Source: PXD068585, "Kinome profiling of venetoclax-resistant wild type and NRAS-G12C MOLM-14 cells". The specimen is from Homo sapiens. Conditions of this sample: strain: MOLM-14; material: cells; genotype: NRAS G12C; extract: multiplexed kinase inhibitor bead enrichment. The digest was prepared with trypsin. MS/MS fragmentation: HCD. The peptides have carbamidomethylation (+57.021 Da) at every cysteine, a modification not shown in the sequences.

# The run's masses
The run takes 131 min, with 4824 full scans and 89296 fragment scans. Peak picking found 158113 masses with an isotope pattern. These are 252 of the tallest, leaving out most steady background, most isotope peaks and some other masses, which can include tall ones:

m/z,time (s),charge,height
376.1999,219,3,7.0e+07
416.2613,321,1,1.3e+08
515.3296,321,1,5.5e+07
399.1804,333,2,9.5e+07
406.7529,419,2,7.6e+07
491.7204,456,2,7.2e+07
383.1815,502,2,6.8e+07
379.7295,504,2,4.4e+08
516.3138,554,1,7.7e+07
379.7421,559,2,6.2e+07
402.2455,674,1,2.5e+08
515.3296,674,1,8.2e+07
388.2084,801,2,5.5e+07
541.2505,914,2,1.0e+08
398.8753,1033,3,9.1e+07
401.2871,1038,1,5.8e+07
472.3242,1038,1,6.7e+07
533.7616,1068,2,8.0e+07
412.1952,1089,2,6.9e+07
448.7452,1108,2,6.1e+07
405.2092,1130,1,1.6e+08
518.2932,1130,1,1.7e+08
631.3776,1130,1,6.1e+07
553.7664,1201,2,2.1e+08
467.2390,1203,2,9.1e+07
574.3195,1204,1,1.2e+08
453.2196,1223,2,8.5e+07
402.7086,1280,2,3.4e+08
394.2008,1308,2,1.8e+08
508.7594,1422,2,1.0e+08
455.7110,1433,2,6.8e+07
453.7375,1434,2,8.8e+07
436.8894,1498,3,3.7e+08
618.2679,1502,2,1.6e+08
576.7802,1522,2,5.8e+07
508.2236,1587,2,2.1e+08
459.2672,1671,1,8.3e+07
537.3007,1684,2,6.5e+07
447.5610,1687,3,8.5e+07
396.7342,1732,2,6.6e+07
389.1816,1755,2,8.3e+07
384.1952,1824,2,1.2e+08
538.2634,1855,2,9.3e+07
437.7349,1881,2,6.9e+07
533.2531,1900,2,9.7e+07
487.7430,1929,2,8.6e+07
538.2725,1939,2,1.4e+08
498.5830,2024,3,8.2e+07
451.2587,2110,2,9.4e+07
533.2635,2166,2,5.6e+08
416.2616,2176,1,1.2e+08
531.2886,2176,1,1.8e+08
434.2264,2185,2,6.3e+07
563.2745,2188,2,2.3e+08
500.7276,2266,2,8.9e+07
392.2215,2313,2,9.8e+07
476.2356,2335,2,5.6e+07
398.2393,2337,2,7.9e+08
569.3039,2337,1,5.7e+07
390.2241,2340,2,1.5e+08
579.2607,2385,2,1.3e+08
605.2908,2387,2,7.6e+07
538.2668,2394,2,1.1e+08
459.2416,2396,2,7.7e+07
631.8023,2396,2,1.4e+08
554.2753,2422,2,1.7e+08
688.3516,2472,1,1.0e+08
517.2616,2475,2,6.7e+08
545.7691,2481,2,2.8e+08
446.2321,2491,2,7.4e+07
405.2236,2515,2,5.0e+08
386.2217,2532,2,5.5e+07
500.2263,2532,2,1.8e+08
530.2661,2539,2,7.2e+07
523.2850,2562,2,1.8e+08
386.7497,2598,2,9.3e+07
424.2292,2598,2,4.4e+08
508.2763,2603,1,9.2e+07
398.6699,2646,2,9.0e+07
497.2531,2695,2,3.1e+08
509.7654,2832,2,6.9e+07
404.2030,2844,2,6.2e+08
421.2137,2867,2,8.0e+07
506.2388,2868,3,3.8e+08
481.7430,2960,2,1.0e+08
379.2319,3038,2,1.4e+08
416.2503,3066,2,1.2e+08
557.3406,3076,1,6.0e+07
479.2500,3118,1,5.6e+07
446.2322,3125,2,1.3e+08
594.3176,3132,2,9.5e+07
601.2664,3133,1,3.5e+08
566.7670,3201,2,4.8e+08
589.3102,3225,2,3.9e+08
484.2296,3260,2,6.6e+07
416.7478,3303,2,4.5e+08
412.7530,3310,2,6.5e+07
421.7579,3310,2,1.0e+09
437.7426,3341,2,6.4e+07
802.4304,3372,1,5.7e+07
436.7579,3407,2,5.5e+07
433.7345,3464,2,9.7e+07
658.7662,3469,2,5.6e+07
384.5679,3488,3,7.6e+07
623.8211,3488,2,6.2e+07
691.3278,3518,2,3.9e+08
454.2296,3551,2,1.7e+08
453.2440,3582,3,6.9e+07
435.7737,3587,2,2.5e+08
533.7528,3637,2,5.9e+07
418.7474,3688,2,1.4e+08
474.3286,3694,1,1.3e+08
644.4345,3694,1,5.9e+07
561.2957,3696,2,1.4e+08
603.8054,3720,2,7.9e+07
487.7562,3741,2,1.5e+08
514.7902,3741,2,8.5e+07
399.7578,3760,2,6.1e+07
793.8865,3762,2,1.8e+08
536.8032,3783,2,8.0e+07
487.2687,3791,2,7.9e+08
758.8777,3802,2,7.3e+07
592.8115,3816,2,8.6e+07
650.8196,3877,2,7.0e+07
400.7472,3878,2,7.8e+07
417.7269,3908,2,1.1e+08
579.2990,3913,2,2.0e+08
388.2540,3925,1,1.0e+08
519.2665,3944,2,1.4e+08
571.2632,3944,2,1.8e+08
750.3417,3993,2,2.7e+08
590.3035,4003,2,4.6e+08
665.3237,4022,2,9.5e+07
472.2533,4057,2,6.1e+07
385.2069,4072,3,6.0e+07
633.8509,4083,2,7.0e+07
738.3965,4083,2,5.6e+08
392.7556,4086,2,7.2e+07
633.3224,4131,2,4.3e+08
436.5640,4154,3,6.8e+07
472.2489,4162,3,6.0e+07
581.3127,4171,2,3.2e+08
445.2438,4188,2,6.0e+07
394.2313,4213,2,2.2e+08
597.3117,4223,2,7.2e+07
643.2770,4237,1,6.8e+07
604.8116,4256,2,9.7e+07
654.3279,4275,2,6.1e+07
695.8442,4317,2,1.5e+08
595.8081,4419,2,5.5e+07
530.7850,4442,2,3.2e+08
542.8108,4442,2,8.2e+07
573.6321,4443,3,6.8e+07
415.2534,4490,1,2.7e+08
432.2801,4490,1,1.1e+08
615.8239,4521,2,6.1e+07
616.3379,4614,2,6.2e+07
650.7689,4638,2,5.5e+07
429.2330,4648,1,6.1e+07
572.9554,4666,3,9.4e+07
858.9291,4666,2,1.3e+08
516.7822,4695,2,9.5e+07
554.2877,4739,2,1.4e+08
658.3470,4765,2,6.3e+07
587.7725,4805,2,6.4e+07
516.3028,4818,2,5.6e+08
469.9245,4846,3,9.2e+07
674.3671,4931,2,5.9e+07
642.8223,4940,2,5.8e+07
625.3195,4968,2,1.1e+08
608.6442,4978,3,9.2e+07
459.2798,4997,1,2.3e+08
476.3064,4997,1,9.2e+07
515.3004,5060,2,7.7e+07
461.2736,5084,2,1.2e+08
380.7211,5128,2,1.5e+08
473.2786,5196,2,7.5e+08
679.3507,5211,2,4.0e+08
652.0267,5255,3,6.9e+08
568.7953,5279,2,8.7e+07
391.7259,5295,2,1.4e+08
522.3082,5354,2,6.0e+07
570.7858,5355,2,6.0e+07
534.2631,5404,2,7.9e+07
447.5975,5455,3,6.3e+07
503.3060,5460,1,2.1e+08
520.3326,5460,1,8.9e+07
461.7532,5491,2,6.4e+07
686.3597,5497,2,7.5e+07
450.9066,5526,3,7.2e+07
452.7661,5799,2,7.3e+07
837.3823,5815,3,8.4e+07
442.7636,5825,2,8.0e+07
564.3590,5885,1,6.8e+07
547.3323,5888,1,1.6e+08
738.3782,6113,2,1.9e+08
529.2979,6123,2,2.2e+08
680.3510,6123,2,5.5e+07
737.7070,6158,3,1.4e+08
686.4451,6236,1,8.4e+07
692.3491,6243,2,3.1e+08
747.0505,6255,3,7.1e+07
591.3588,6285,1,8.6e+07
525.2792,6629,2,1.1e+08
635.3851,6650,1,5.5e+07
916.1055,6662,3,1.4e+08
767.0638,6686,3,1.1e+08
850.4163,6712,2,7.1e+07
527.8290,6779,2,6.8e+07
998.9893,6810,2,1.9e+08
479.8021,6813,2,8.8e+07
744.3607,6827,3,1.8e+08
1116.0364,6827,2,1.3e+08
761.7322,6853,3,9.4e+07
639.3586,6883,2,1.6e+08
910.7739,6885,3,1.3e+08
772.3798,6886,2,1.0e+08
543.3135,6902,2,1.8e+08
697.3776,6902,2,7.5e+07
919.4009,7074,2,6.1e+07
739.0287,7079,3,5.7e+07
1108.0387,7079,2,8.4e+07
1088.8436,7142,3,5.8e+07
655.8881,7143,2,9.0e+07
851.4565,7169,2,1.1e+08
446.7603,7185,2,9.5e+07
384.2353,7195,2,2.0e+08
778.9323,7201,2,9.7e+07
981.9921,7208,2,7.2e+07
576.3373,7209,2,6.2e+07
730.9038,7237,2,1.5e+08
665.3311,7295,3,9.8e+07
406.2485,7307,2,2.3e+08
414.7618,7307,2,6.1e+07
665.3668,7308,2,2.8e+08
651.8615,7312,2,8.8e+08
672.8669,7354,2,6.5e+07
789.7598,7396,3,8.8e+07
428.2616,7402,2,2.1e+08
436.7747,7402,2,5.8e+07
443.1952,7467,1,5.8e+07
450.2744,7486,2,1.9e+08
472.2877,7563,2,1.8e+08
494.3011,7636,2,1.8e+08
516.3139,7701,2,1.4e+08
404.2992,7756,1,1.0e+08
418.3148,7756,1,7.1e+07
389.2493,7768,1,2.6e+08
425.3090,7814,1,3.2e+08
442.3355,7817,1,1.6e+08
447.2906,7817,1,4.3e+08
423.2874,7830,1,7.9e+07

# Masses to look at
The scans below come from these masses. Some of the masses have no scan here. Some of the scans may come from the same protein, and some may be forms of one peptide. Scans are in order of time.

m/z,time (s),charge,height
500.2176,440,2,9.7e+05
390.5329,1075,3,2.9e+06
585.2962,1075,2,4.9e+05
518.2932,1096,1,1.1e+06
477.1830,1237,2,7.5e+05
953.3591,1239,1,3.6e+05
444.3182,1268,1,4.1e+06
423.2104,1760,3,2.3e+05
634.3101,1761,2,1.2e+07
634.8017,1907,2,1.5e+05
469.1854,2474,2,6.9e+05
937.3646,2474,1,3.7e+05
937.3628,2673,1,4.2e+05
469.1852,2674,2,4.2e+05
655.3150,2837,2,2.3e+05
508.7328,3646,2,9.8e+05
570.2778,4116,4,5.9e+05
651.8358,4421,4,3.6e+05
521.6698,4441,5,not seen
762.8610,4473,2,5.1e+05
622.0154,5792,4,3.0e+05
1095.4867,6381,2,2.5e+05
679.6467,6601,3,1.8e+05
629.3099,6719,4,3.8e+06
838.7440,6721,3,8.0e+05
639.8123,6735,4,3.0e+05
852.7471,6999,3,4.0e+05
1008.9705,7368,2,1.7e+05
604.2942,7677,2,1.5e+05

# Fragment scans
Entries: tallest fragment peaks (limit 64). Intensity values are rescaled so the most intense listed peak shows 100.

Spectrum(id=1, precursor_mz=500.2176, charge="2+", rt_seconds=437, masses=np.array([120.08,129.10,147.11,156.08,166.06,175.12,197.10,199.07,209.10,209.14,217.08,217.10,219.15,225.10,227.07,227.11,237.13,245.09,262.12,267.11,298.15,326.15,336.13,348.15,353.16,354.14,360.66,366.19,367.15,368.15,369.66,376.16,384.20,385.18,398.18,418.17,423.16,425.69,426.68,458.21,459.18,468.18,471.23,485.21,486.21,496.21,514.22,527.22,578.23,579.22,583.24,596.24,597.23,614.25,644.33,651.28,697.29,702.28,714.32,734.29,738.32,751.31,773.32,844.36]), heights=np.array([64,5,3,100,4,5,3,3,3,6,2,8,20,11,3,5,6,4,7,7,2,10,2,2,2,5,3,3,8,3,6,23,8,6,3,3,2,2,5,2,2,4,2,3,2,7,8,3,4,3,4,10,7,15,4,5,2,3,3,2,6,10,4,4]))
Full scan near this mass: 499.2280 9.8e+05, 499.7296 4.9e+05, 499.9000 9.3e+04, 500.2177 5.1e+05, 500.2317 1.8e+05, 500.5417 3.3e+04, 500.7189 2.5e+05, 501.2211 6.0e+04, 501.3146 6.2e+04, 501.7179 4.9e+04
Peptide candidates:
1) FNSHESAAH: very strong
Peaks accounted for: 156.08 [y1]; 120.08 [F immonium]; 225.10 [int(SH)]; 326.15 [y6 2+]; 514.22 [y5]; 496.21 [y5-H2O]; 262.12 [b2]; 267.11 [int(HE)]; 738.32 [y7]; 369.66 [y7 2+]; 385.18 [y4]; 227.11 [y2]; 651.28 [y6]; 354.14 [int(SHE)]; 426.68 [y8 2+]; 468.18 [int(NSHE)]; 844.36 [b8]; 245.09 [b2-NH3]; 773.32 [b7]; 199.07 [int(ES-H2O)]; 197.10 [int(SH-CO)]; 209.10 [y2-H2O]; 702.28 [b6]; 360.66 [y7-H2O 2+]; 418.17 [y8-NH3 2+]; 298.15 [y3]; 217.08 [int(ES)]; 486.21 [b4]; 458.21 [a4]; 336.13 [int(SHE-H2O)]

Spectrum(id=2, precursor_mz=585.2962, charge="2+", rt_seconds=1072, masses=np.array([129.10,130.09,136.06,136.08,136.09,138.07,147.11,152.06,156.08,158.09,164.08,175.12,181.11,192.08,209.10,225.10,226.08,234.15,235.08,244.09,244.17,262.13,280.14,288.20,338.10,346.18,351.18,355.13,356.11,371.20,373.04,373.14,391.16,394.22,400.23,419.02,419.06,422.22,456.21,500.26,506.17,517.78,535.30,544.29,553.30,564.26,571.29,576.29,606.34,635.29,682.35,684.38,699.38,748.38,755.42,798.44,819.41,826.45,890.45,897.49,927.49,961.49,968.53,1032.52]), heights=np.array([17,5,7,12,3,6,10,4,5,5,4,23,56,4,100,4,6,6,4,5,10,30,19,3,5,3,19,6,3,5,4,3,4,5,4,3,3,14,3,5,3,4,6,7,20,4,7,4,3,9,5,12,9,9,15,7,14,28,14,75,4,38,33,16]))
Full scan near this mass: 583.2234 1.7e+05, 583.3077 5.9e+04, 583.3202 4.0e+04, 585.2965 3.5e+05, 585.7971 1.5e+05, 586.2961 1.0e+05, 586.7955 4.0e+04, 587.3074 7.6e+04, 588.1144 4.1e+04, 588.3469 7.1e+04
Peptide candidates:
1) HAAAALAAM[Oxidation]NGR: very strong
Peaks accounted for: 209.10 [b2]; 897.49 [y10-CH4SO]; 181.11 [a2]; 961.49 [y10]; 968.53 [y11-CH4SO]; 262.13 [b3-H2O]; 826.45 [y9-CH4SO]; 175.12 [y1]; 553.30 [parent-CH4SO 2+]; 351.18 [b4]; 280.14 [b3]; 1032.52 [y11]; 755.42 [y8-CH4SO]; 422.22 [b5]; 819.41 [y8]; 890.45 [y9]; 684.38 [y7-CH4SO]; 748.38 [y7]; 635.29 [y6]; 571.29 [y6-CH4SO]; 535.30 [b6]; 158.09 [y1-NH3]; 500.26 [y5-CH4SO]; 394.22 [a5]; 564.26 [y5]; 576.29 [parent-H2O 2+]; 606.34 [b7]; 346.18 [y3]

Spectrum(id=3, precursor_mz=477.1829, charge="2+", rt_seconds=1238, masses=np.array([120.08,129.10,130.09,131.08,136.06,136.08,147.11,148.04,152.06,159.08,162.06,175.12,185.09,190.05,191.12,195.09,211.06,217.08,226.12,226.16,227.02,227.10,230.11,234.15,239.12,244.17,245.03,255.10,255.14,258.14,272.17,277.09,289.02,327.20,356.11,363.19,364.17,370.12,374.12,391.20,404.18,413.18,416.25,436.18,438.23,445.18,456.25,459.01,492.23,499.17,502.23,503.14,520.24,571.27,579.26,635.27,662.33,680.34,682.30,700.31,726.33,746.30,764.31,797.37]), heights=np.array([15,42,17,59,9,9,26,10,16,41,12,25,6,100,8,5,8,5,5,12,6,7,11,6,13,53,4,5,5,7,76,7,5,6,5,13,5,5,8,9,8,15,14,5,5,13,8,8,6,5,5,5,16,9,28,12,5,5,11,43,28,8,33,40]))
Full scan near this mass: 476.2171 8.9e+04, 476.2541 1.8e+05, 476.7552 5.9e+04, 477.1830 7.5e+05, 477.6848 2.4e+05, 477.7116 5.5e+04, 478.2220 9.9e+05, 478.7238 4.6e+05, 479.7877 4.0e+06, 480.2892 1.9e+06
Peptide candidates:
1) [Acetyl]-M[Oxidation]EDEM[Oxidation]PK: very strong
Peaks accounted for: 190.05 [b1]; 244.17 [y2]; 700.31 [y6-CH4SO]; 129.10 [y1-H2O]; 764.31 [y6]; 147.11 [y1]; 130.09 [y1-NH3]; 520.24 [y4]; 445.18 [parent-CH4SO 2+]; 226.16 [y2-H2O]; 162.06 [a1]; 635.27 [y5]; 571.27 [y5-CH4SO]; 391.20 [y3]; 456.25 [y4-CH4SO]; 746.30 [y6-H2O]; 374.12 [int(EDE)]; 327.20 [y3-CH4SO]; 255.10 [b2-CH4SO]; 356.11 [int(EDE-H2O)]; 502.23 [y4-H2O]; 499.17 [b4-CH4SO]; 370.12 [b3-CH4SO]

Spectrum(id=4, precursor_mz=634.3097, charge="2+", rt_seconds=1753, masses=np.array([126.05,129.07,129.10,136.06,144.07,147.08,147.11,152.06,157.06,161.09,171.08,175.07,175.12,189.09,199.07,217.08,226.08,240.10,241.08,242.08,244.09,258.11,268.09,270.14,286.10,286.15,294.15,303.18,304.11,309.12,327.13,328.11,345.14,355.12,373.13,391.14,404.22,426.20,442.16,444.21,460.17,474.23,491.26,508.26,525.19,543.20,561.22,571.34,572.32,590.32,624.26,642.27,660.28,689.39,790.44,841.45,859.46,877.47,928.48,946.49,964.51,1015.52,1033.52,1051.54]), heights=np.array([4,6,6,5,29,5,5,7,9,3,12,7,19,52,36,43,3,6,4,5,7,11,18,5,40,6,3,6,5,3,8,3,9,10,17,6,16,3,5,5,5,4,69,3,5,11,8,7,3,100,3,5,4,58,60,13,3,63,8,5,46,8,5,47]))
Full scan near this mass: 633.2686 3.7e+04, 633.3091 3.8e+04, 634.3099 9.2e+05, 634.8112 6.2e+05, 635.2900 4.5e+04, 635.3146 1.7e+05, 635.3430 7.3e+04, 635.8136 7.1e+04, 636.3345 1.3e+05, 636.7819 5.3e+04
Peptide candidates:
1) DTSSSTVVSTQR: very strong
Peaks accounted for: 590.32 [y5]; 491.26 [y4]; 877.47 [y8]; 790.44 [y7]; 689.39 [y6]; 189.09 [a2]; 1051.54 [y10]; 964.51 [y9]; 217.08 [b2]; 286.10 [b3-H2O]; 199.07 [b2-H2O]; 175.12 [y1]; 373.13 [b4-H2O]; 404.22 [y3]; 157.06 [int(SS-H2O)]; 561.22 [b6-H2O]; 175.07 [int(SS)]; 286.15 [y2-NH3]; 303.18 [y2]; 391.14 [b4]; 946.49 [y9-H2O]; 147.08 [int(SS-CO)]; 1033.52 [y10-H2O]; 460.17 [b5-H2O]; 304.11 [b3]; 474.23 [y4-NH3]; 660.28 [b7-H2O]; 859.46 [y8-H2O]; 572.32 [y5-H2O]

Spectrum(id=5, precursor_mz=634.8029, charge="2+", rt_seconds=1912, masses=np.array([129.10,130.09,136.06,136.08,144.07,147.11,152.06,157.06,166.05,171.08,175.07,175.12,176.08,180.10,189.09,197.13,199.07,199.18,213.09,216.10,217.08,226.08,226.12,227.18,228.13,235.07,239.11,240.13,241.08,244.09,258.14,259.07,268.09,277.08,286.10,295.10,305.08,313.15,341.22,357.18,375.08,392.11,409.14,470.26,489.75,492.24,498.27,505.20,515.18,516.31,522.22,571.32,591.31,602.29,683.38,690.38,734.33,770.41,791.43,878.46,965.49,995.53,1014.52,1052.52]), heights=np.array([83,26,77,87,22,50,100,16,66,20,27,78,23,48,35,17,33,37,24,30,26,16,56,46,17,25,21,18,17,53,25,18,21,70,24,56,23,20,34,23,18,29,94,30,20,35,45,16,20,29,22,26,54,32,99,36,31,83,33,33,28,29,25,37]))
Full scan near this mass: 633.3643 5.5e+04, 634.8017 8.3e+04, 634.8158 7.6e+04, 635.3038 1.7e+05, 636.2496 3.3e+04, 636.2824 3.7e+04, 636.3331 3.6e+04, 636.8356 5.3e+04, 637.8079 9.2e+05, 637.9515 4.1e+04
Compared with scan 4, the neutral mass is about 0.99 Da heavier. The peaks in common include scan 4's b2 and y1. Shifted by that mass: scan 4's y4 to 492.24, y5 to 591.31, y6 to 690.38, y7 to 791.43, y8 to 878.46.
Peptide candidates:
1) DTSSSTVVSTQ[Deamidated]R: strong
Peaks accounted for: 175.12 [y1]; 591.31 [y5]; 1052.52 [y10]; 690.38 [y6]; 492.24 [y4]; 189.09 [a2]; 878.46 [y8]; 199.07 [b2-H2O]; 791.43 [y7]; 965.49 [y9]; 217.08 [b2]; 286.10 [b3-H2O]

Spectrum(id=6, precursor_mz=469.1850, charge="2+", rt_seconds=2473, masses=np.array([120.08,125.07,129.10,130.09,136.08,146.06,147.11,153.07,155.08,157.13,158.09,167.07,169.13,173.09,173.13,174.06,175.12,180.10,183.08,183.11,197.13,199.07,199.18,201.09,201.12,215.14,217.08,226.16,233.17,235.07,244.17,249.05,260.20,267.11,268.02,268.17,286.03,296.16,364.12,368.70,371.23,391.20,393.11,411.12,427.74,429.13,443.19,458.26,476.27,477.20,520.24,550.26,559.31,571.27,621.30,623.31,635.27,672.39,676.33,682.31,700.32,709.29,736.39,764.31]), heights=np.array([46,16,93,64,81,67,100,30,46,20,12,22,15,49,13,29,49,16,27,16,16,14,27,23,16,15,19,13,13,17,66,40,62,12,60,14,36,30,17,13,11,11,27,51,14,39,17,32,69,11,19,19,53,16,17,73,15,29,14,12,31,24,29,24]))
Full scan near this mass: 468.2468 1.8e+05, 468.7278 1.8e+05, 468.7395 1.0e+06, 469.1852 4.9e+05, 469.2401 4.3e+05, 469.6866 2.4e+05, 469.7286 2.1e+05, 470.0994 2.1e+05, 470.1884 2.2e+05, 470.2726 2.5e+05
Compared with scan 3, this peptide measures about 16.00 Da lighter. Shared peaks include that scan's y1, y2, y3, y4, y5 and y6. Shifted by that mass: that scan's b1 to 174.06.
Peptide candidates:
1) [Acetyl]-MEDEM[Oxidation]PK: very strong
Peaks accounted for: 147.11 [y1]; 129.10 [y1-H2O]; 146.06 [a1]; 244.17 [y2]; 130.09 [y1-NH3]; 700.32 [y6-CH4SO]; 174.06 [b1]; 764.31 [y6]; 520.24 [y4]; 571.27 [y5-CH4SO]; 635.27 [y5]; 226.16 [y2-H2O]; 391.20 [y3]

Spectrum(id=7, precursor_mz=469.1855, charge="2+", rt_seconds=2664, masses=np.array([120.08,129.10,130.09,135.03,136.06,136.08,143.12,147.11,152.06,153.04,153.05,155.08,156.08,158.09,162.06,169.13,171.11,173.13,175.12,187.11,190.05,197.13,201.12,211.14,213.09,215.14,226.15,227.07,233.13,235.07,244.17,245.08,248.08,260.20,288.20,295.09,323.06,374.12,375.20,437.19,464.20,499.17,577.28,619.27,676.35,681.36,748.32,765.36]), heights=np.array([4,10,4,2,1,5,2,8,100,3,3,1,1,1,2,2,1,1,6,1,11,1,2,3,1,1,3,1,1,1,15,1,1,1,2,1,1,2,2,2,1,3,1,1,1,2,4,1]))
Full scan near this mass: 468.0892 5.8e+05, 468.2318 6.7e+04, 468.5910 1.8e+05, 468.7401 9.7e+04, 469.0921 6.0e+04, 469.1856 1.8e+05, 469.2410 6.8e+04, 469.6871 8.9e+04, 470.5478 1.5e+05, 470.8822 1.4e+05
Against scan 3, this peptide measures about 15.99 Da lighter. Shared peaks include scan 3's b1, y1 and y2. Shifted by that mass: scan 3's y3 to 375.20, y5 to 619.27, y6 to 748.32.
Peptide candidates:
1) [Acetyl]-M[Oxidation]EDEMPK: very strong
Peaks accounted for: 244.17 [y2]; 190.05 [b1]; 129.10 [y1-H2O]; 147.11 [y1]; 130.09 [y1-NH3]; 748.32 [y6]; 226.15 [y2-H2O]; 499.17 [b4-CH4SO]; 437.19 [parent-CH4SO 2+]; 374.12 [int(EDE)]; 375.20 [y3]; 162.06 [a1]; 619.27 [y5]

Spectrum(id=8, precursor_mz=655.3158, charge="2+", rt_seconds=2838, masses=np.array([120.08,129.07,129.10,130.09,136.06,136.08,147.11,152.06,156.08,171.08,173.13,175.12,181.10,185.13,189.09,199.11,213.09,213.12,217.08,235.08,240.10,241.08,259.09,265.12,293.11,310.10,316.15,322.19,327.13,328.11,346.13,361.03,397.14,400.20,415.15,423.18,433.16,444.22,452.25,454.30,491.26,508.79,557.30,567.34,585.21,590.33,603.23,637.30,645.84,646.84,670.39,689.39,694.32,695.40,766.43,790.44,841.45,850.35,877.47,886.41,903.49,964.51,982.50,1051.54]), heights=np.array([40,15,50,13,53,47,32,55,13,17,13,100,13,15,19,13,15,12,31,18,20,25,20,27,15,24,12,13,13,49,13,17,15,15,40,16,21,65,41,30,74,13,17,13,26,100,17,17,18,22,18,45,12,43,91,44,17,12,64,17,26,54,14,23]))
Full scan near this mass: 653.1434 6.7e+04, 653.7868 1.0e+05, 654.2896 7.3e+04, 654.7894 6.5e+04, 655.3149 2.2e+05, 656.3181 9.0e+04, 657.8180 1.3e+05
Against scan 4, the neutral mass is about 42.01 Da heavier. The peaks in common include that scan's y1, y4, y5, y6, y7, y8, y9 and y10. Moved by the same mass: that scan's b2 to 259.09, b3 to 346.13, b4 to 433.16.
Peptide candidates:
1) [Acetyl]-DTSSSTVVSTQR: strong
Peaks accounted for: 175.12 [y1]; 590.33 [y5]; 491.26 [y4]; 877.47 [y8]; 964.51 [y9]; 328.11 [b3-H2O]; 689.39 [y6]; 790.44 [y7]; 415.15 [b4-H2O]; 241.08 [b2-H2O]; 1051.54 [y10]; 433.16 [b4]; 259.09 [b2]; 603.23 [b6-H2O]; 346.13 [b3]

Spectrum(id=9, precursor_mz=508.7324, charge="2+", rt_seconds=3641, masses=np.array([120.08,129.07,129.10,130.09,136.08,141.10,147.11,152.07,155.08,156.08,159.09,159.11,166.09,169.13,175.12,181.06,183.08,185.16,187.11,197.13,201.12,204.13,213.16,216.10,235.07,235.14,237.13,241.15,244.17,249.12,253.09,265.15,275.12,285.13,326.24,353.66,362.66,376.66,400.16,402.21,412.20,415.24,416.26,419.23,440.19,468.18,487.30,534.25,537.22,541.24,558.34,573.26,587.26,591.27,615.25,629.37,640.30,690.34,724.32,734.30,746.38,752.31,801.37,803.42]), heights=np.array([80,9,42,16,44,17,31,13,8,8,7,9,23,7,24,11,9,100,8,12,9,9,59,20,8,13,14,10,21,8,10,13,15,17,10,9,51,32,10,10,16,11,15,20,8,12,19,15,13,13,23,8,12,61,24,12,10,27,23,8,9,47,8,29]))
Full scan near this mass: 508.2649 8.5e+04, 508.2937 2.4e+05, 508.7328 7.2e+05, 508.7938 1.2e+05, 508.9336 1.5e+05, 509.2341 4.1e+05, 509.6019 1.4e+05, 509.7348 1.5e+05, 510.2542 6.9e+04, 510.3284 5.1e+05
Peptide candidates:
1) SQDHFHVF: very strong
Peaks accounted for: 120.08 [F immonium]; 752.31 [b6]; 376.66 [b6 2+]; 615.25 [b5]; 166.09 [y1]; 724.32 [a6]; 216.10 [b2]; 265.15 [y2]; 537.22 [int(DHFH)]; 468.18 [b4]; 587.26 [a5]; 400.16 [int(DHF)]; 402.21 [y3]; 801.37 [y6]; 440.19 [a4]; 734.30 [b6-H2O]

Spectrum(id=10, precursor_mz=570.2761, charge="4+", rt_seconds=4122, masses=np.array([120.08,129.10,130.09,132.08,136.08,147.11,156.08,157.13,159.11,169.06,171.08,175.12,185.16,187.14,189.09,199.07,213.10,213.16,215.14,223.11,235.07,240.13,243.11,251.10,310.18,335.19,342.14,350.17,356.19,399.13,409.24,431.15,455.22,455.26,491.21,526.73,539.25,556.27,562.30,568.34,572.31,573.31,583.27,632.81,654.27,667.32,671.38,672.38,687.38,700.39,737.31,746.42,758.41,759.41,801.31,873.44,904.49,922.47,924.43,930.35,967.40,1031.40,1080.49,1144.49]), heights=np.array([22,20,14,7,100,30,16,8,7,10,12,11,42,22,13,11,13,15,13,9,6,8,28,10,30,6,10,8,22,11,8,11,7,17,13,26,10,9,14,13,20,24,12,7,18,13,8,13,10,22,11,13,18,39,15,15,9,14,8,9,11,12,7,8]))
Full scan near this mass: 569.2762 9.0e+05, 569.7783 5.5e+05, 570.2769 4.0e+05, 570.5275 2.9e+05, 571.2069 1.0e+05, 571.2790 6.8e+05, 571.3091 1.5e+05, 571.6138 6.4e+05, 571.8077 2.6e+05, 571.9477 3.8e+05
Peptide candidates:
1) FNSHESAAHAIVSVNGTTIEGH: strong
Peaks accounted for: 526.73 [b10 2+]; 120.08 [F immonium]; 156.08 [y1]; 667.32 [b13-H2O 2+]; 491.21 [b9 2+]; 213.10 [y2]; 583.27 [b11 2+]; 342.14 [y3]; 556.27 [y5]; 455.22 [y4]; 632.81 [b12 2+]

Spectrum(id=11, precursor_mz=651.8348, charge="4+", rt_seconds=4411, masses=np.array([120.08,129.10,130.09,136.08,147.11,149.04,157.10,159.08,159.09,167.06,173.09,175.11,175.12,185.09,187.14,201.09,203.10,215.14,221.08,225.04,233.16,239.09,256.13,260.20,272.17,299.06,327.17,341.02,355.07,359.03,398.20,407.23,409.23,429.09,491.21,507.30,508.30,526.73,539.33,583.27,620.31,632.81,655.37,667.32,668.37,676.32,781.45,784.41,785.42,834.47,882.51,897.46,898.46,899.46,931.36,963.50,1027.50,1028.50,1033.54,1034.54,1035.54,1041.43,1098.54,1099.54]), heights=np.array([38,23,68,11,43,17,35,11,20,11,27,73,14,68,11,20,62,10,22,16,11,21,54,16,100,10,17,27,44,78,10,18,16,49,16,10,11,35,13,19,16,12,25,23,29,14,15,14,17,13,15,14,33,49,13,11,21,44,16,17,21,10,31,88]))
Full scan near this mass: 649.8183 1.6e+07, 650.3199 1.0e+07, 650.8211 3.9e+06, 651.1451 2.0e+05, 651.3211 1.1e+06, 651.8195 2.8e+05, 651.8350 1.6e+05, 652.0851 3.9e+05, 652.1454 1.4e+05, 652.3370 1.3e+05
Relative to scan 10, the neutral mass is about 326.23 Da heavier. Shared peaks include that scan's b9 2+, b10 2+, b11 2+ and b12 2+. Shifted by that mass: scan 10's y2 to 539.33 (y5 here), y3 to 668.37 (y6 here), y4 to 781.45 (y7 here), y5 to 882.51 (y8 here).
Peptide candidates:
1) FNSHESAAHAIVSVNGTTIEGHVVK: strong
Peaks accounted for: 130.09 [y1-NH3]; 147.11 [y1]; 120.08 [F immonium]; 526.73 [b10 2+]; 668.37 [y6]; 667.32 [b13-H2O 2+]; 129.10 [y1-H2O]; 583.27 [b11 2+]; 491.21 [b9 2+]; 882.51 [y8]; 781.45 [y7]; 676.32 [b13 2+]; 539.33 [y5]; 632.81 [b12 2+]

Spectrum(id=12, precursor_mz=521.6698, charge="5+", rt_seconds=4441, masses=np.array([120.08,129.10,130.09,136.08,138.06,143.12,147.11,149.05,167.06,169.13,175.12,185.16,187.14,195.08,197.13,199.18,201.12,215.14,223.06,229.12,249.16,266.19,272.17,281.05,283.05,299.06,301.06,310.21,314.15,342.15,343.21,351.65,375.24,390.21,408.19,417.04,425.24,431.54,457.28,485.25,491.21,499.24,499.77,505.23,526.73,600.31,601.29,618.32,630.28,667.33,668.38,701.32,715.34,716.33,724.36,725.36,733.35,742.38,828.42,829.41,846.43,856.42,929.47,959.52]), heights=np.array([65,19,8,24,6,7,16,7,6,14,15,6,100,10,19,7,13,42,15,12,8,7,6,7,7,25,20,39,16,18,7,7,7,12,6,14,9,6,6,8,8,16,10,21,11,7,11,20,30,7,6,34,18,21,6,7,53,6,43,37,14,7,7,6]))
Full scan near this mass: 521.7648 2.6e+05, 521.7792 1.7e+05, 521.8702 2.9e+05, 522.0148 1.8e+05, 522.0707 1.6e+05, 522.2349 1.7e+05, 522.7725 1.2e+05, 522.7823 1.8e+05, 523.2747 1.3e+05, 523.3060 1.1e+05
Same neutral mass as scan 11, at another charge and at about the same time. Shared peaks include scan 11's b9 2+, b10 2+, y1 and y6.
Peptide candidates:
1) FNSHESAAHAIVSVNGTTIEGHVVK: weak
Peaks accounted for: 120.08 [F immonium]; 129.10 [y1-H2O]; 147.11 [y1]; 526.73 [b10 2+]; 491.21 [b9 2+]; 130.09 [y1-NH3]; 668.38 [y6]

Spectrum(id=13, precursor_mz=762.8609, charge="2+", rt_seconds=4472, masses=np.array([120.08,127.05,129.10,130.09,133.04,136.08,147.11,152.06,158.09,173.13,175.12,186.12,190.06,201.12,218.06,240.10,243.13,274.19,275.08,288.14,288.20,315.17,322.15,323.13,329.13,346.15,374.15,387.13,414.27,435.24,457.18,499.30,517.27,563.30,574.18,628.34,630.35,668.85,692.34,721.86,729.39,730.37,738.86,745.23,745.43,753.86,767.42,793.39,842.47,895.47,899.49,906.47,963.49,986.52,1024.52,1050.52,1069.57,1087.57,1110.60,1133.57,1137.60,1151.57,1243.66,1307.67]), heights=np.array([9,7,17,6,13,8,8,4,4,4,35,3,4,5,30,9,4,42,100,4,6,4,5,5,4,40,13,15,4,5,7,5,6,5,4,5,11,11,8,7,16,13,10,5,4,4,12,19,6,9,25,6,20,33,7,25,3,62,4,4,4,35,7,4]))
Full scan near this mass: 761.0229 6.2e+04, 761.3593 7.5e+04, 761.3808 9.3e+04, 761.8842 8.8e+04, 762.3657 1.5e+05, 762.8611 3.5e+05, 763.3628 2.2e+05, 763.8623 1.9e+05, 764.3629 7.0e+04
Peptide candidates:
1) CGGVTSGLTEQLM[Oxidation]R: very strong
Peaks accounted for: 275.08 [b3]; 1087.57 [y10-CH4SO]; 346.15 [a4]; 1151.57 [y10]; 175.12 [y1]; 986.52 [y9-CH4SO]; 218.06 [b2]; 899.49 [y8-CH4SO]; 1050.52 [y9]; 963.49 [y8]; 793.39 [y6]; 729.39 [y6-CH4SO]; 133.04 [a1]; 374.15 [b4]; 692.34 [y5]; 457.18 [b5-H2O]; 1243.66 [y12-CH4SO]; 906.47 [y7]; 842.47 [y7-CH4SO]; 322.15 [y2]; 563.30 [y4]; 435.24 [y3]; 201.12 [int(VT)]; 499.30 [y4-CH4SO]; 628.34 [y5-CH4SO]; 1307.67 [y12]; 190.06 [a2]; 173.13 [int(VT-CO)]; 158.09 [y1-NH3]; 315.17 [int(GGVT)]; 753.86 [parent-H2O 2+]; 1133.57 [y10-H2O]

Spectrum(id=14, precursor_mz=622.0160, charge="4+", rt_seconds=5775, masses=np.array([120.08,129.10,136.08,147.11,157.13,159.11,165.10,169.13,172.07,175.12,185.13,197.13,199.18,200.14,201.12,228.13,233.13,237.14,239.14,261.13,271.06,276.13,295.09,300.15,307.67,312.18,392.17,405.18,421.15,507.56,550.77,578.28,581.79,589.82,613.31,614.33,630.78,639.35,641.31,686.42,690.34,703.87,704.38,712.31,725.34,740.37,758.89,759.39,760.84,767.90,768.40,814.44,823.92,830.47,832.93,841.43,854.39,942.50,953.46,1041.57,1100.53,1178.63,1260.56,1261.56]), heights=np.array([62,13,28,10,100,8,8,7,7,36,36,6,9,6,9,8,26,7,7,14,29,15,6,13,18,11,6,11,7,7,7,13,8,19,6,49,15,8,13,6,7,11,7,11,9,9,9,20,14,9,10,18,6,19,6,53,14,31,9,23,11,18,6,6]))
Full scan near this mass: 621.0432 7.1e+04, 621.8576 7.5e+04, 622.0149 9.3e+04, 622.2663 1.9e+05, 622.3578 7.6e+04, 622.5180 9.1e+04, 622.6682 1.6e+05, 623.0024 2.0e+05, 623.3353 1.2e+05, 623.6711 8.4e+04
Peptide candidates:
1) M[Oxidation]IMDTAGNDPYCFVEFHEHR: strong
Peaks accounted for: 120.08 [F immonium]; 175.12 [y1]; 136.08 [Y immonium]; 233.13 [a2]; 630.78 [y9 2+]; 261.13 [b2]; 854.39 [y6]; 760.84 [y11 2+]; 578.28 [y4]; 1100.53 [y8]; 312.18 [y2]; 712.31 [y10 2+]; 953.46 [y7]; 725.34 [y5]; 550.77 [y8 2+]; 507.56 [y11 3+]; 421.15 [int(PYC)]; 392.17 [b3]; 1261.56 [y9 iso1]; 1260.56 [y9]; 197.13 [b2-CH4SO]
Probable co-eluting peptide: AIFQEVHVQSLPQVDR/3 at m/z 622.67, with 185.13 [b2]; 614.33 [y5]; 814.44 [y7]; 942.50 [y8]; 1041.57 [y9]; 1178.63 [y10]

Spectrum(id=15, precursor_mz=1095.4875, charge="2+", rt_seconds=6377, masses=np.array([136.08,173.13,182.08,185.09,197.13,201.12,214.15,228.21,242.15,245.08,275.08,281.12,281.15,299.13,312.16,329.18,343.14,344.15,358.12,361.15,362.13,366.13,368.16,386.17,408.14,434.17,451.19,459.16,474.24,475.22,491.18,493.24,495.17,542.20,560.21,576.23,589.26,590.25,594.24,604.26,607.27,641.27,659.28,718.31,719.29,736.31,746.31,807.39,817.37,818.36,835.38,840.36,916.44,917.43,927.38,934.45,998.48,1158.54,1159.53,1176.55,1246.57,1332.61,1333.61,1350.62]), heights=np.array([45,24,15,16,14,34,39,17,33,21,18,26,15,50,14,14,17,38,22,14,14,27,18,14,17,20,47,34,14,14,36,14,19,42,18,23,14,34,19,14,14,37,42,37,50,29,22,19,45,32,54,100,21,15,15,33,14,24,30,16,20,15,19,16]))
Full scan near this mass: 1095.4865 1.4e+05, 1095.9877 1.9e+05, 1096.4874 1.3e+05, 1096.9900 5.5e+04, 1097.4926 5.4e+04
Peptide candidates:
1) QLSYDEVVNQSSPSNCTVY: very strong
Peaks accounted for: 840.36 [y7]; 835.38 [b7]; 299.13 [int(PSN)]; 719.29 [b6-NH3]; 136.08 [Y immonium]; 817.37 [b7-H2O]; 659.28 [int(PSNCTV)]; 214.15 [a2]; 344.15 [int(DEV)]; 718.31 [b6-H2O]; 459.16 [int(PSNC)]; 590.25 [b5-NH3]; 201.12 [int(LS)]; 934.45 [b8]; 242.15 [b2]; 818.36 [b7-NH3]; 1159.53 [b10-NH3]; 736.31 [b6]; 366.13 [int(SYD)]; 281.12 [int(PSN-H2O)]; 1158.54 [b10-H2O]; 173.13 [int(LS-CO)]; 245.08 [int(DE)]; 916.44 [b8-H2O]; 1246.57 [b11-NH3]; 1333.61 [b12-H2O iso1]; 495.17 [int(SYDE)]; 807.39 [a7]; 275.08 [int(NC)]; 560.21 [int(PSNCT)]; 408.14 [int(YDE)]; 343.14 [int(CTV-H2O)]; 1350.62 [b12]; 1176.55 [b10]; 185.09 [int(SP)]; 1332.61 [b12-H2O]; 927.38 [y8]; 281.15 [y2]; 917.43 [b8-NH3]; 182.08 [y1]; 589.26 [b5-H2O]; 474.24 [b4-H2O]; 361.15 [int(CTV)]; 607.27 [b5]; 312.16 [b3-NH3]; 329.18 [b3]; 475.22 [b4-NH3]; 386.17 [int(SPSN)]

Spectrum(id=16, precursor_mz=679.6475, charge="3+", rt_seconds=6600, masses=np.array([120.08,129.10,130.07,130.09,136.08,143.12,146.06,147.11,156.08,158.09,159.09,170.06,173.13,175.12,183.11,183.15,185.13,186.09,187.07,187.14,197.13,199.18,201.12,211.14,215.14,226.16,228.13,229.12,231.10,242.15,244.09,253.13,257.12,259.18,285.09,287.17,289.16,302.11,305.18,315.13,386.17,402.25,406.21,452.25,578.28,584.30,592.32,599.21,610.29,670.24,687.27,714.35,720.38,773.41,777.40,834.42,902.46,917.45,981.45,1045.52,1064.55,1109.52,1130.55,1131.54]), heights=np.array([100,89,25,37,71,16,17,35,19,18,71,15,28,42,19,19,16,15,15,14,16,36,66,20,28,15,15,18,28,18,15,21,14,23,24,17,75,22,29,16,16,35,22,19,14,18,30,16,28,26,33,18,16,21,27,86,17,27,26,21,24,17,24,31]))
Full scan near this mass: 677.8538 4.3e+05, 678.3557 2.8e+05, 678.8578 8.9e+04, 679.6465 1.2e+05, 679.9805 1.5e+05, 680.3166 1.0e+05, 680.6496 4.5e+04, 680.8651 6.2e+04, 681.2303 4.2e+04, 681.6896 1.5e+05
Peptide candidates:
1) WDAENAIQQM[Oxidation]GGQW[Trp->Kynurenin]LGGR: strong
Peaks accounted for: 834.42 [y8]; 289.16 [y3]; 159.09 [W immonium]; 175.12 [y1]; 402.25 [y4]; 687.27 [b6]; 592.32 [y5]; 917.45 [y9-CH4SO]; 777.40 [y7]; 670.24 [b6-NH3]; 981.45 [y9]; 302.11 [b2]; 1045.52 [y10-CH4SO]; 158.09 [y1-NH3]; 1109.52 [y10]; 315.13 [int(AEN)]; 720.38 [y6]; 599.21 [b5-NH3]; 386.17 [int(AENA)]; 228.13 [int(LGG)]

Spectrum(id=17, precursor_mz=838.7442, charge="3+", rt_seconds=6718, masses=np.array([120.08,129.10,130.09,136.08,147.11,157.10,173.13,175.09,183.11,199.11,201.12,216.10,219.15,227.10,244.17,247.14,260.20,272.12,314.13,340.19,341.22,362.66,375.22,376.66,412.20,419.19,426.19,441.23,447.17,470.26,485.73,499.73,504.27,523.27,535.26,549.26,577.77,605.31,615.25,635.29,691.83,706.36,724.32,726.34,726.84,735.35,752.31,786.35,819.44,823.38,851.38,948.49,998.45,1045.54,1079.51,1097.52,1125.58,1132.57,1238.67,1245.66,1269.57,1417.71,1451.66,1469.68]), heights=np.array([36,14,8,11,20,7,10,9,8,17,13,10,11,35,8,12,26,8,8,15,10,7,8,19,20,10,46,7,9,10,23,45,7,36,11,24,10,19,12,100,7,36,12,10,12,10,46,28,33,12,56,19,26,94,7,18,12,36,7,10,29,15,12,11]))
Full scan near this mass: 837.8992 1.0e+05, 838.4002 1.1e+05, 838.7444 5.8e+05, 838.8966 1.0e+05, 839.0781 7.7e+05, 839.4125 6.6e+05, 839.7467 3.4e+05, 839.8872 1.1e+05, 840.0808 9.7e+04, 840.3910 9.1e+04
Compared with scan 9, this peptide measures about 1497.76 Da heavier. The peaks in common include that scan's b2, b5, b6 and b6 2+.
Peptide candidates:
1) SQDHFHVFVGDLSPEITTEDIK: very strong
Peaks accounted for: 635.29 [b11 2+]; 1045.54 [y9]; 851.38 [b7]; 752.31 [b6]; 426.19 [b7 2+]; 499.73 [b8 2+]; 706.36 [y6]; 1132.57 [y10]; 120.08 [F immonium]; 523.27 [y9 2+]; 227.10 [int(PE)]; 819.44 [y7]; 1269.57 [b11]; 998.45 [b8]; 260.20 [y2]; 549.26 [b9 2+]; 147.11 [y1]; 948.49 [y8]; 376.66 [b6 2+]; 605.31 [y5]; 1097.52 [b9]; 199.11 [int(PE-CO)]; 1417.71 [y13]; 340.19 [int(PEI)]; 129.10 [y1-H2O]; 201.12 [int(LS)]; 615.25 [b5]; 1451.66 [b13-H2O]; 247.14 [int(VF)]; 724.32 [a6]; 726.84 [b13-H2O 2+ iso1]; 823.38 [a7]; 219.15 [int(VF-CO)]; 1469.68 [b13]; 419.19 [int(FVGD)]; 173.13 [int(LS-CO)]; 216.10 [b2]; 577.77 [b10 2+]; 726.34 [b13-H2O 2+]; 735.35 [b13 2+]; 1245.66 [y11]; 447.17 [int(TTED)]; 272.12 [int(VGD)]; 130.09 [y1-NH3]; 314.13 [int(SPE)]; 375.22 [y3]; 183.11 [int(LS-H2O)]; 691.83 [b12 2+]; 157.10 [int(VG)]; 504.27 [y4]; 441.23 [int(PEIT)]; 1079.51 [b9-H2O]

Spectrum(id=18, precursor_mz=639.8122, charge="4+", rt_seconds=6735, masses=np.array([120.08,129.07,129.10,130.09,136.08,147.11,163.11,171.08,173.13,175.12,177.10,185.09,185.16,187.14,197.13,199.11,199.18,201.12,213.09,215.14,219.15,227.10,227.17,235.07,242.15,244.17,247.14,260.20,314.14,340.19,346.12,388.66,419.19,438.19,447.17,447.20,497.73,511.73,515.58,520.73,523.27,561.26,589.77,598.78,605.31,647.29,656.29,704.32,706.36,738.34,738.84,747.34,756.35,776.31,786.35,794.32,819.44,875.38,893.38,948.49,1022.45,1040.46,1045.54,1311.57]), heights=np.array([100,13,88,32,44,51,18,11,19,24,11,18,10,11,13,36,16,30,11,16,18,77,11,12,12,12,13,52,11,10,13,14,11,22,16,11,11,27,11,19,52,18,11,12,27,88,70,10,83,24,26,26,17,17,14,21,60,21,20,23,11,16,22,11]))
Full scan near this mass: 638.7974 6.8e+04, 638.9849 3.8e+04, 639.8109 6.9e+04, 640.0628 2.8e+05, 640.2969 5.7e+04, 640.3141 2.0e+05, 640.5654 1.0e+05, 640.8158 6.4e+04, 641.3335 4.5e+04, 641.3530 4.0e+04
Compared with scan 17, the neutral mass is about 42.01 Da heavier. Recurring here: scan 17's y1, y2, y5, y6, y7, y8, y9 and y9 2+. Shifted by that mass, divided by the ion's charge: that scan's b6 to 794.32, b7 to 893.38, b7 2+ to 447.20, b8 to 1040.46, b8 2+ to 520.73.
Peptide candidates:
1) [Acetyl]-SQDHFHVFVGDLSPEITTEDIK: weak
Peaks accounted for: 120.08 [F immonium]; 129.10 [y1-H2O]; 647.29 [b11-H2O 2+]; 706.36 [y6]; 227.10 [int(PE)]; 656.29 [b11 2+]; 819.44 [y7]; 523.27 [y9 2+]; 260.20 [y2]; 147.11 [y1]; 199.11 [int(PE-CO)]; 130.09 [y1-NH3]; 201.12 [int(LS)]; 511.73 [b8-H2O 2+]; 605.31 [y5]; 747.34 [b13-H2O 2+]; 948.49 [y8]; 1045.54 [y9]; 438.19 [b7-H2O 2+]; 794.32 [b6]; 875.38 [b7-H2O]; 893.38 [b7]; 173.13 [int(LS-CO)]; 520.73 [b8 2+]; 185.09 [int(SP)]; 561.26 [b9-H2O 2+]; 219.15 [int(VF-CO)]; 756.35 [b13 2+]; 776.31 [b6-H2O]; 215.14 [int(IT)]; 1040.46 [b8]; 447.17 [int(TTED)]; 388.66 [b6-H2O 2+]; 197.13 [int(IT-H2O)]; 247.14 [int(VF)]; 346.12 [int(TED)]; 598.78 [b10 2+]; 419.19 [int(FVGD)]; 447.20 [b7 2+]; 187.14 [int(IT-CO)]; 314.14 [int(SPE)]; 1022.45 [b8-H2O]; 589.77 [b10-H2O 2+]; 1311.57 [b11]; 340.19 [int(PEI)]; 704.32 [b12-NH3 2+]

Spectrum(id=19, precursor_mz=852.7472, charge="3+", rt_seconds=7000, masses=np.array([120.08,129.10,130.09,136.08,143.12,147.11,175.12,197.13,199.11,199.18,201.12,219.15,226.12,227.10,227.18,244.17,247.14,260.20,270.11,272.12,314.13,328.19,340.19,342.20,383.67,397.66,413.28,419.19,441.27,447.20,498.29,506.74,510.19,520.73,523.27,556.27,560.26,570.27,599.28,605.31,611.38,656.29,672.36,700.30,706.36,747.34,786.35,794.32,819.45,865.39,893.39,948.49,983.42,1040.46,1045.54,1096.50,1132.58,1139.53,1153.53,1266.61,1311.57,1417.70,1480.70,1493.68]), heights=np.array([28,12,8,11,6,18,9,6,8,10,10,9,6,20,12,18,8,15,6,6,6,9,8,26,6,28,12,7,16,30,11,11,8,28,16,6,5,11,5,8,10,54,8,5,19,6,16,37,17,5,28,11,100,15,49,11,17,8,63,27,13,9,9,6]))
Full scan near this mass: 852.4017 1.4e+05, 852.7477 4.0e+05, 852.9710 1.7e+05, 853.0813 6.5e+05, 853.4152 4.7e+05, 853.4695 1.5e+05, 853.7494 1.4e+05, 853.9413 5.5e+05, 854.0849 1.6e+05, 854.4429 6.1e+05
Relative to scan 17, the neutral mass is about 42.01 Da heavier. The peaks in common include scan 17's y5, y6, y7, y8, y9, y9 2+, y10 and y13. Moved by the same mass, divided by the ion's charge: that scan's b6 to 794.32, b6 2+ to 397.66, b7 to 893.39, b7 2+ to 447.20, b8 to 1040.46.
Peptide candidates:
1) [Acetyl]-SQDHFHVFVGDLSPEITTEDIK: moderate
Peaks accounted for: 656.29 [b11 2+]; 1045.54 [y9]; 794.32 [b6]; 447.20 [b7 2+]; 120.08 [F immonium]; 397.66 [b6 2+]; 520.73 [b8 2+]; 893.39 [b7]; 227.10 [int(PE)]; 706.36 [y6]; 147.11 [y1]; 1132.58 [y10]; 819.45 [y7]; 523.27 [y9 2+]; 260.20 [y2]; 1040.46 [b8]; 1311.57 [b11]; 129.10 [y1-H2O]; 570.27 [b9 2+]; 948.49 [y8]; 201.12 [int(LS)]; 1417.70 [y13]; 219.15 [int(VF-CO)]; 199.11 [int(PE-CO)]; 247.14 [int(VF)]; 605.31 [y5]; 510.19 [b4]; 1139.53 [b9]; 130.09 [y1-NH3]; 340.19 [int(PEI)]; 419.19 [int(FVGD)]; 1493.68 [b13-H2O]; 272.12 [int(VGD)]; 747.34 [b13-H2O 2+]; 314.13 [int(SPE)]; 865.39 [a7]

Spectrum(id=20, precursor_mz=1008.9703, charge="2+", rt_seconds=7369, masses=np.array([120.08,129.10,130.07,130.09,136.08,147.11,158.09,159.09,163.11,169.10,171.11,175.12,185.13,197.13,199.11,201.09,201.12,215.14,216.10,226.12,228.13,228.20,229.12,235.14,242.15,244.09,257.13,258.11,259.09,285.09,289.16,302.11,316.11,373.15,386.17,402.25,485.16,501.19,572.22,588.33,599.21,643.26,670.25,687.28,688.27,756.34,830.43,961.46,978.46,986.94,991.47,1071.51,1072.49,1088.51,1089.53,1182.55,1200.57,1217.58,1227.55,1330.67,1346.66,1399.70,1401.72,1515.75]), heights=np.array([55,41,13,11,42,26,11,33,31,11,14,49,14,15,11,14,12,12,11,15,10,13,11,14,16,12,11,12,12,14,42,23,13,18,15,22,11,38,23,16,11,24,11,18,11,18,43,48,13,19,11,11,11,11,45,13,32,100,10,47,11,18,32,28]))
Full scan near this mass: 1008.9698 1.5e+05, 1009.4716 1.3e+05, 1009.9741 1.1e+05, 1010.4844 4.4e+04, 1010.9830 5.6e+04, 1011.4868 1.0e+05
Against scan 16, the neutral mass is about 19.99 Da lighter. Shared peaks include that scan's b2, b6, y1, y3 and y4. Shifted by that mass: scan 16's y9 to 961.46, y10 to 1089.53.
Peptide candidates:
1) WDAENAIQQMGGQWLGGR: very strong
Peaks accounted for: 1217.58 [y11]; 175.12 [y1]; 961.46 [y9]; 1330.67 [y12]; 1089.53 [y10]; 830.43 [y8]; 289.16 [y3]; 159.09 [W immonium]; 1401.72 [y13]; 1200.57 [y11-NH3]; 1515.75 [y14]; 302.11 [b2]; 402.25 [y4]; 373.15 [b3]; 687.28 [b6]; 588.33 [y5]; 242.15 [int(IQ)]; 386.17 [int(AENA)]; 171.11 [int(LG)]; 185.13 [int(AI)]; 201.09 [int(AE)]; 316.11 [int(DAE)]; 244.09 [int(EN)]; 158.09 [y1-NH3]; 1072.49 [y10-NH3]; 216.10 [int(EN-CO)]; 257.13 [int(QQ)]; 670.25 [b6-NH3]; 599.21 [b5-NH3]; 228.13 [int(LGG)]

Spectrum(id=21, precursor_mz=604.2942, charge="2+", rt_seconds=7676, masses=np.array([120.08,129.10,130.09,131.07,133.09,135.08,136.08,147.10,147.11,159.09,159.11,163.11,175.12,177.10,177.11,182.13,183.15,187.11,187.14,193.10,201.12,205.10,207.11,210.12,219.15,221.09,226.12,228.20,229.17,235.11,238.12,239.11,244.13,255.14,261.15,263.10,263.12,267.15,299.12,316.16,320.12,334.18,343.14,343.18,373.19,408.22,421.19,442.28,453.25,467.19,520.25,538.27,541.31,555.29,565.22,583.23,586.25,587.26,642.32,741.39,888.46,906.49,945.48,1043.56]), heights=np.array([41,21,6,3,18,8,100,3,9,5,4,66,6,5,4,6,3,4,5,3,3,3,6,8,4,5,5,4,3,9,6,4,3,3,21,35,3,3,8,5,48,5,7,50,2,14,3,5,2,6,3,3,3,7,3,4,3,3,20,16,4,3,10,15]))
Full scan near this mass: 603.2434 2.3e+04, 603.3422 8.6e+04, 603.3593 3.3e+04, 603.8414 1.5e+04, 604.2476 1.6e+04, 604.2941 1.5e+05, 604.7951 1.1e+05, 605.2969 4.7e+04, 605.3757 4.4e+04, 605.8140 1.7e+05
Peptide candidates:
1) [Acetyl]-GYGFVSFFNK: strong
Peaks accounted for: 136.08 [Y immonium]; 320.12 [b3]; 120.08 [F immonium]; 263.10 [b2]; 261.15 [y2]; 129.10 [y1-H2O]; 642.32 [y5]; 741.39 [y6]; 408.22 [y3]; 945.48 [y8]; 147.11 [y1]; 235.11 [a2]; 555.29 [y4]; 130.09 [y1-NH3]; 467.19 [b4]; 177.10 [int(GF-CO)]; 316.16 [int(FVS-H2O)]; 221.09 [int(YG)]; 334.18 [int(FVS)]; 159.11 [int(VS-CO)]; 888.46 [y7]; 187.11 [int(VS)]; 244.13 [y2-NH3]; 205.10 [int(GF)]; 193.10 [int(YG-CO)]; 538.27 [y4-NH3]

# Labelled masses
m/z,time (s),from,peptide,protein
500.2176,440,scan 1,FNSHESAAH,TIA1
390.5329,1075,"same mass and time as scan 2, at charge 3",HAAAALAAM[Oxidation]NGR,TIA1
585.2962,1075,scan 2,HAAAALAAM[Oxidation]NGR,TIA1
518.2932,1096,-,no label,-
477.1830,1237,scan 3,[Acetyl]-M[Oxidation]EDEM[Oxidation]PK,TIA1
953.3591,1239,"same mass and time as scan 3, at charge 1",[Acetyl]-M[Oxidation]EDEM[Oxidation]PK,TIA1
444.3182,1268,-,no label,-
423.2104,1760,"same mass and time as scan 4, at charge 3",DTSSSTVVSTQR,TIA1
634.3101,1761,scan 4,DTSSSTVVSTQR,TIA1
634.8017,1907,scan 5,DTSSSTVVSTQ[Deamidated]R,TIA1
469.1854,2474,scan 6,[Acetyl]-MEDEM[Oxidation]PK,TIA1
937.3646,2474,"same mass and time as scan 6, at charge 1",[Acetyl]-MEDEM[Oxidation]PK,TIA1
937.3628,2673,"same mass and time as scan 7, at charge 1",[Acetyl]-M[Oxidation]EDEMPK,TIA1
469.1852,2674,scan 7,[Acetyl]-M[Oxidation]EDEMPK,TIA1
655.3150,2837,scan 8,[Acetyl]-DTSSSTVVSTQR,TIA1
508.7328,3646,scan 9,SQDHFHVF,TIA1
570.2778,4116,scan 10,FNSHESAAHAIVSVNGTTIEGH,TIA1
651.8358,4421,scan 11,FNSHESAAHAIVSVNGTTIEGHVVK,TIA1
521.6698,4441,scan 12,FNSHESAAHAIVSVNGTTIEGHVVK (uncertain),"TIA1, if the peptide is right"
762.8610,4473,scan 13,CGGVTSGLTEQLM[Oxidation]R,TIA1
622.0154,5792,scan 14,M[Oxidation]IMDTAGNDPYCFVEFHEHR,TIA1
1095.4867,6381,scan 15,QLSYDEVVNQSSPSNCTVY,TIA1
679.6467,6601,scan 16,WDAENAIQQM[Oxidation]GGQW[Trp->Kynurenin]LGGR,TIA1
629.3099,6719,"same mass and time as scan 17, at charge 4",SQDHFHVFVGDLSPEITTEDIK,TIA1
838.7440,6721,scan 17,SQDHFHVFVGDLSPEITTEDIK,TIA1
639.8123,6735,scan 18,[Acetyl]-SQDHFHVFVGDLSPEITTEDIK (uncertain),"TIA1, if the peptide is right"
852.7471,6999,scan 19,[Acetyl]-SQDHFHVFVGDLSPEITTEDIK (uncertain),"TIA1, if the peptide is right"
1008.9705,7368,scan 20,WDAENAIQQMGGQWLGGR,TIA1
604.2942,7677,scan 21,[Acetyl]-GYGFVSFFNK,TIA1

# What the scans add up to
- Scans 1, 2, 3, 4, 5, 6, 7, 8, 9, 10, 11, 13, 14, 15, 16, 17, 20 and 21: 13 peptides of Cytotoxic granule associated RNA binding protein TIA1 (TIA1, P31483). These scans cover residues 1-7, 38-69, 90-123, 148-175, 199-231 and 256-280 of its 386 residues. Scans 12, 18 and 19 may belong here too.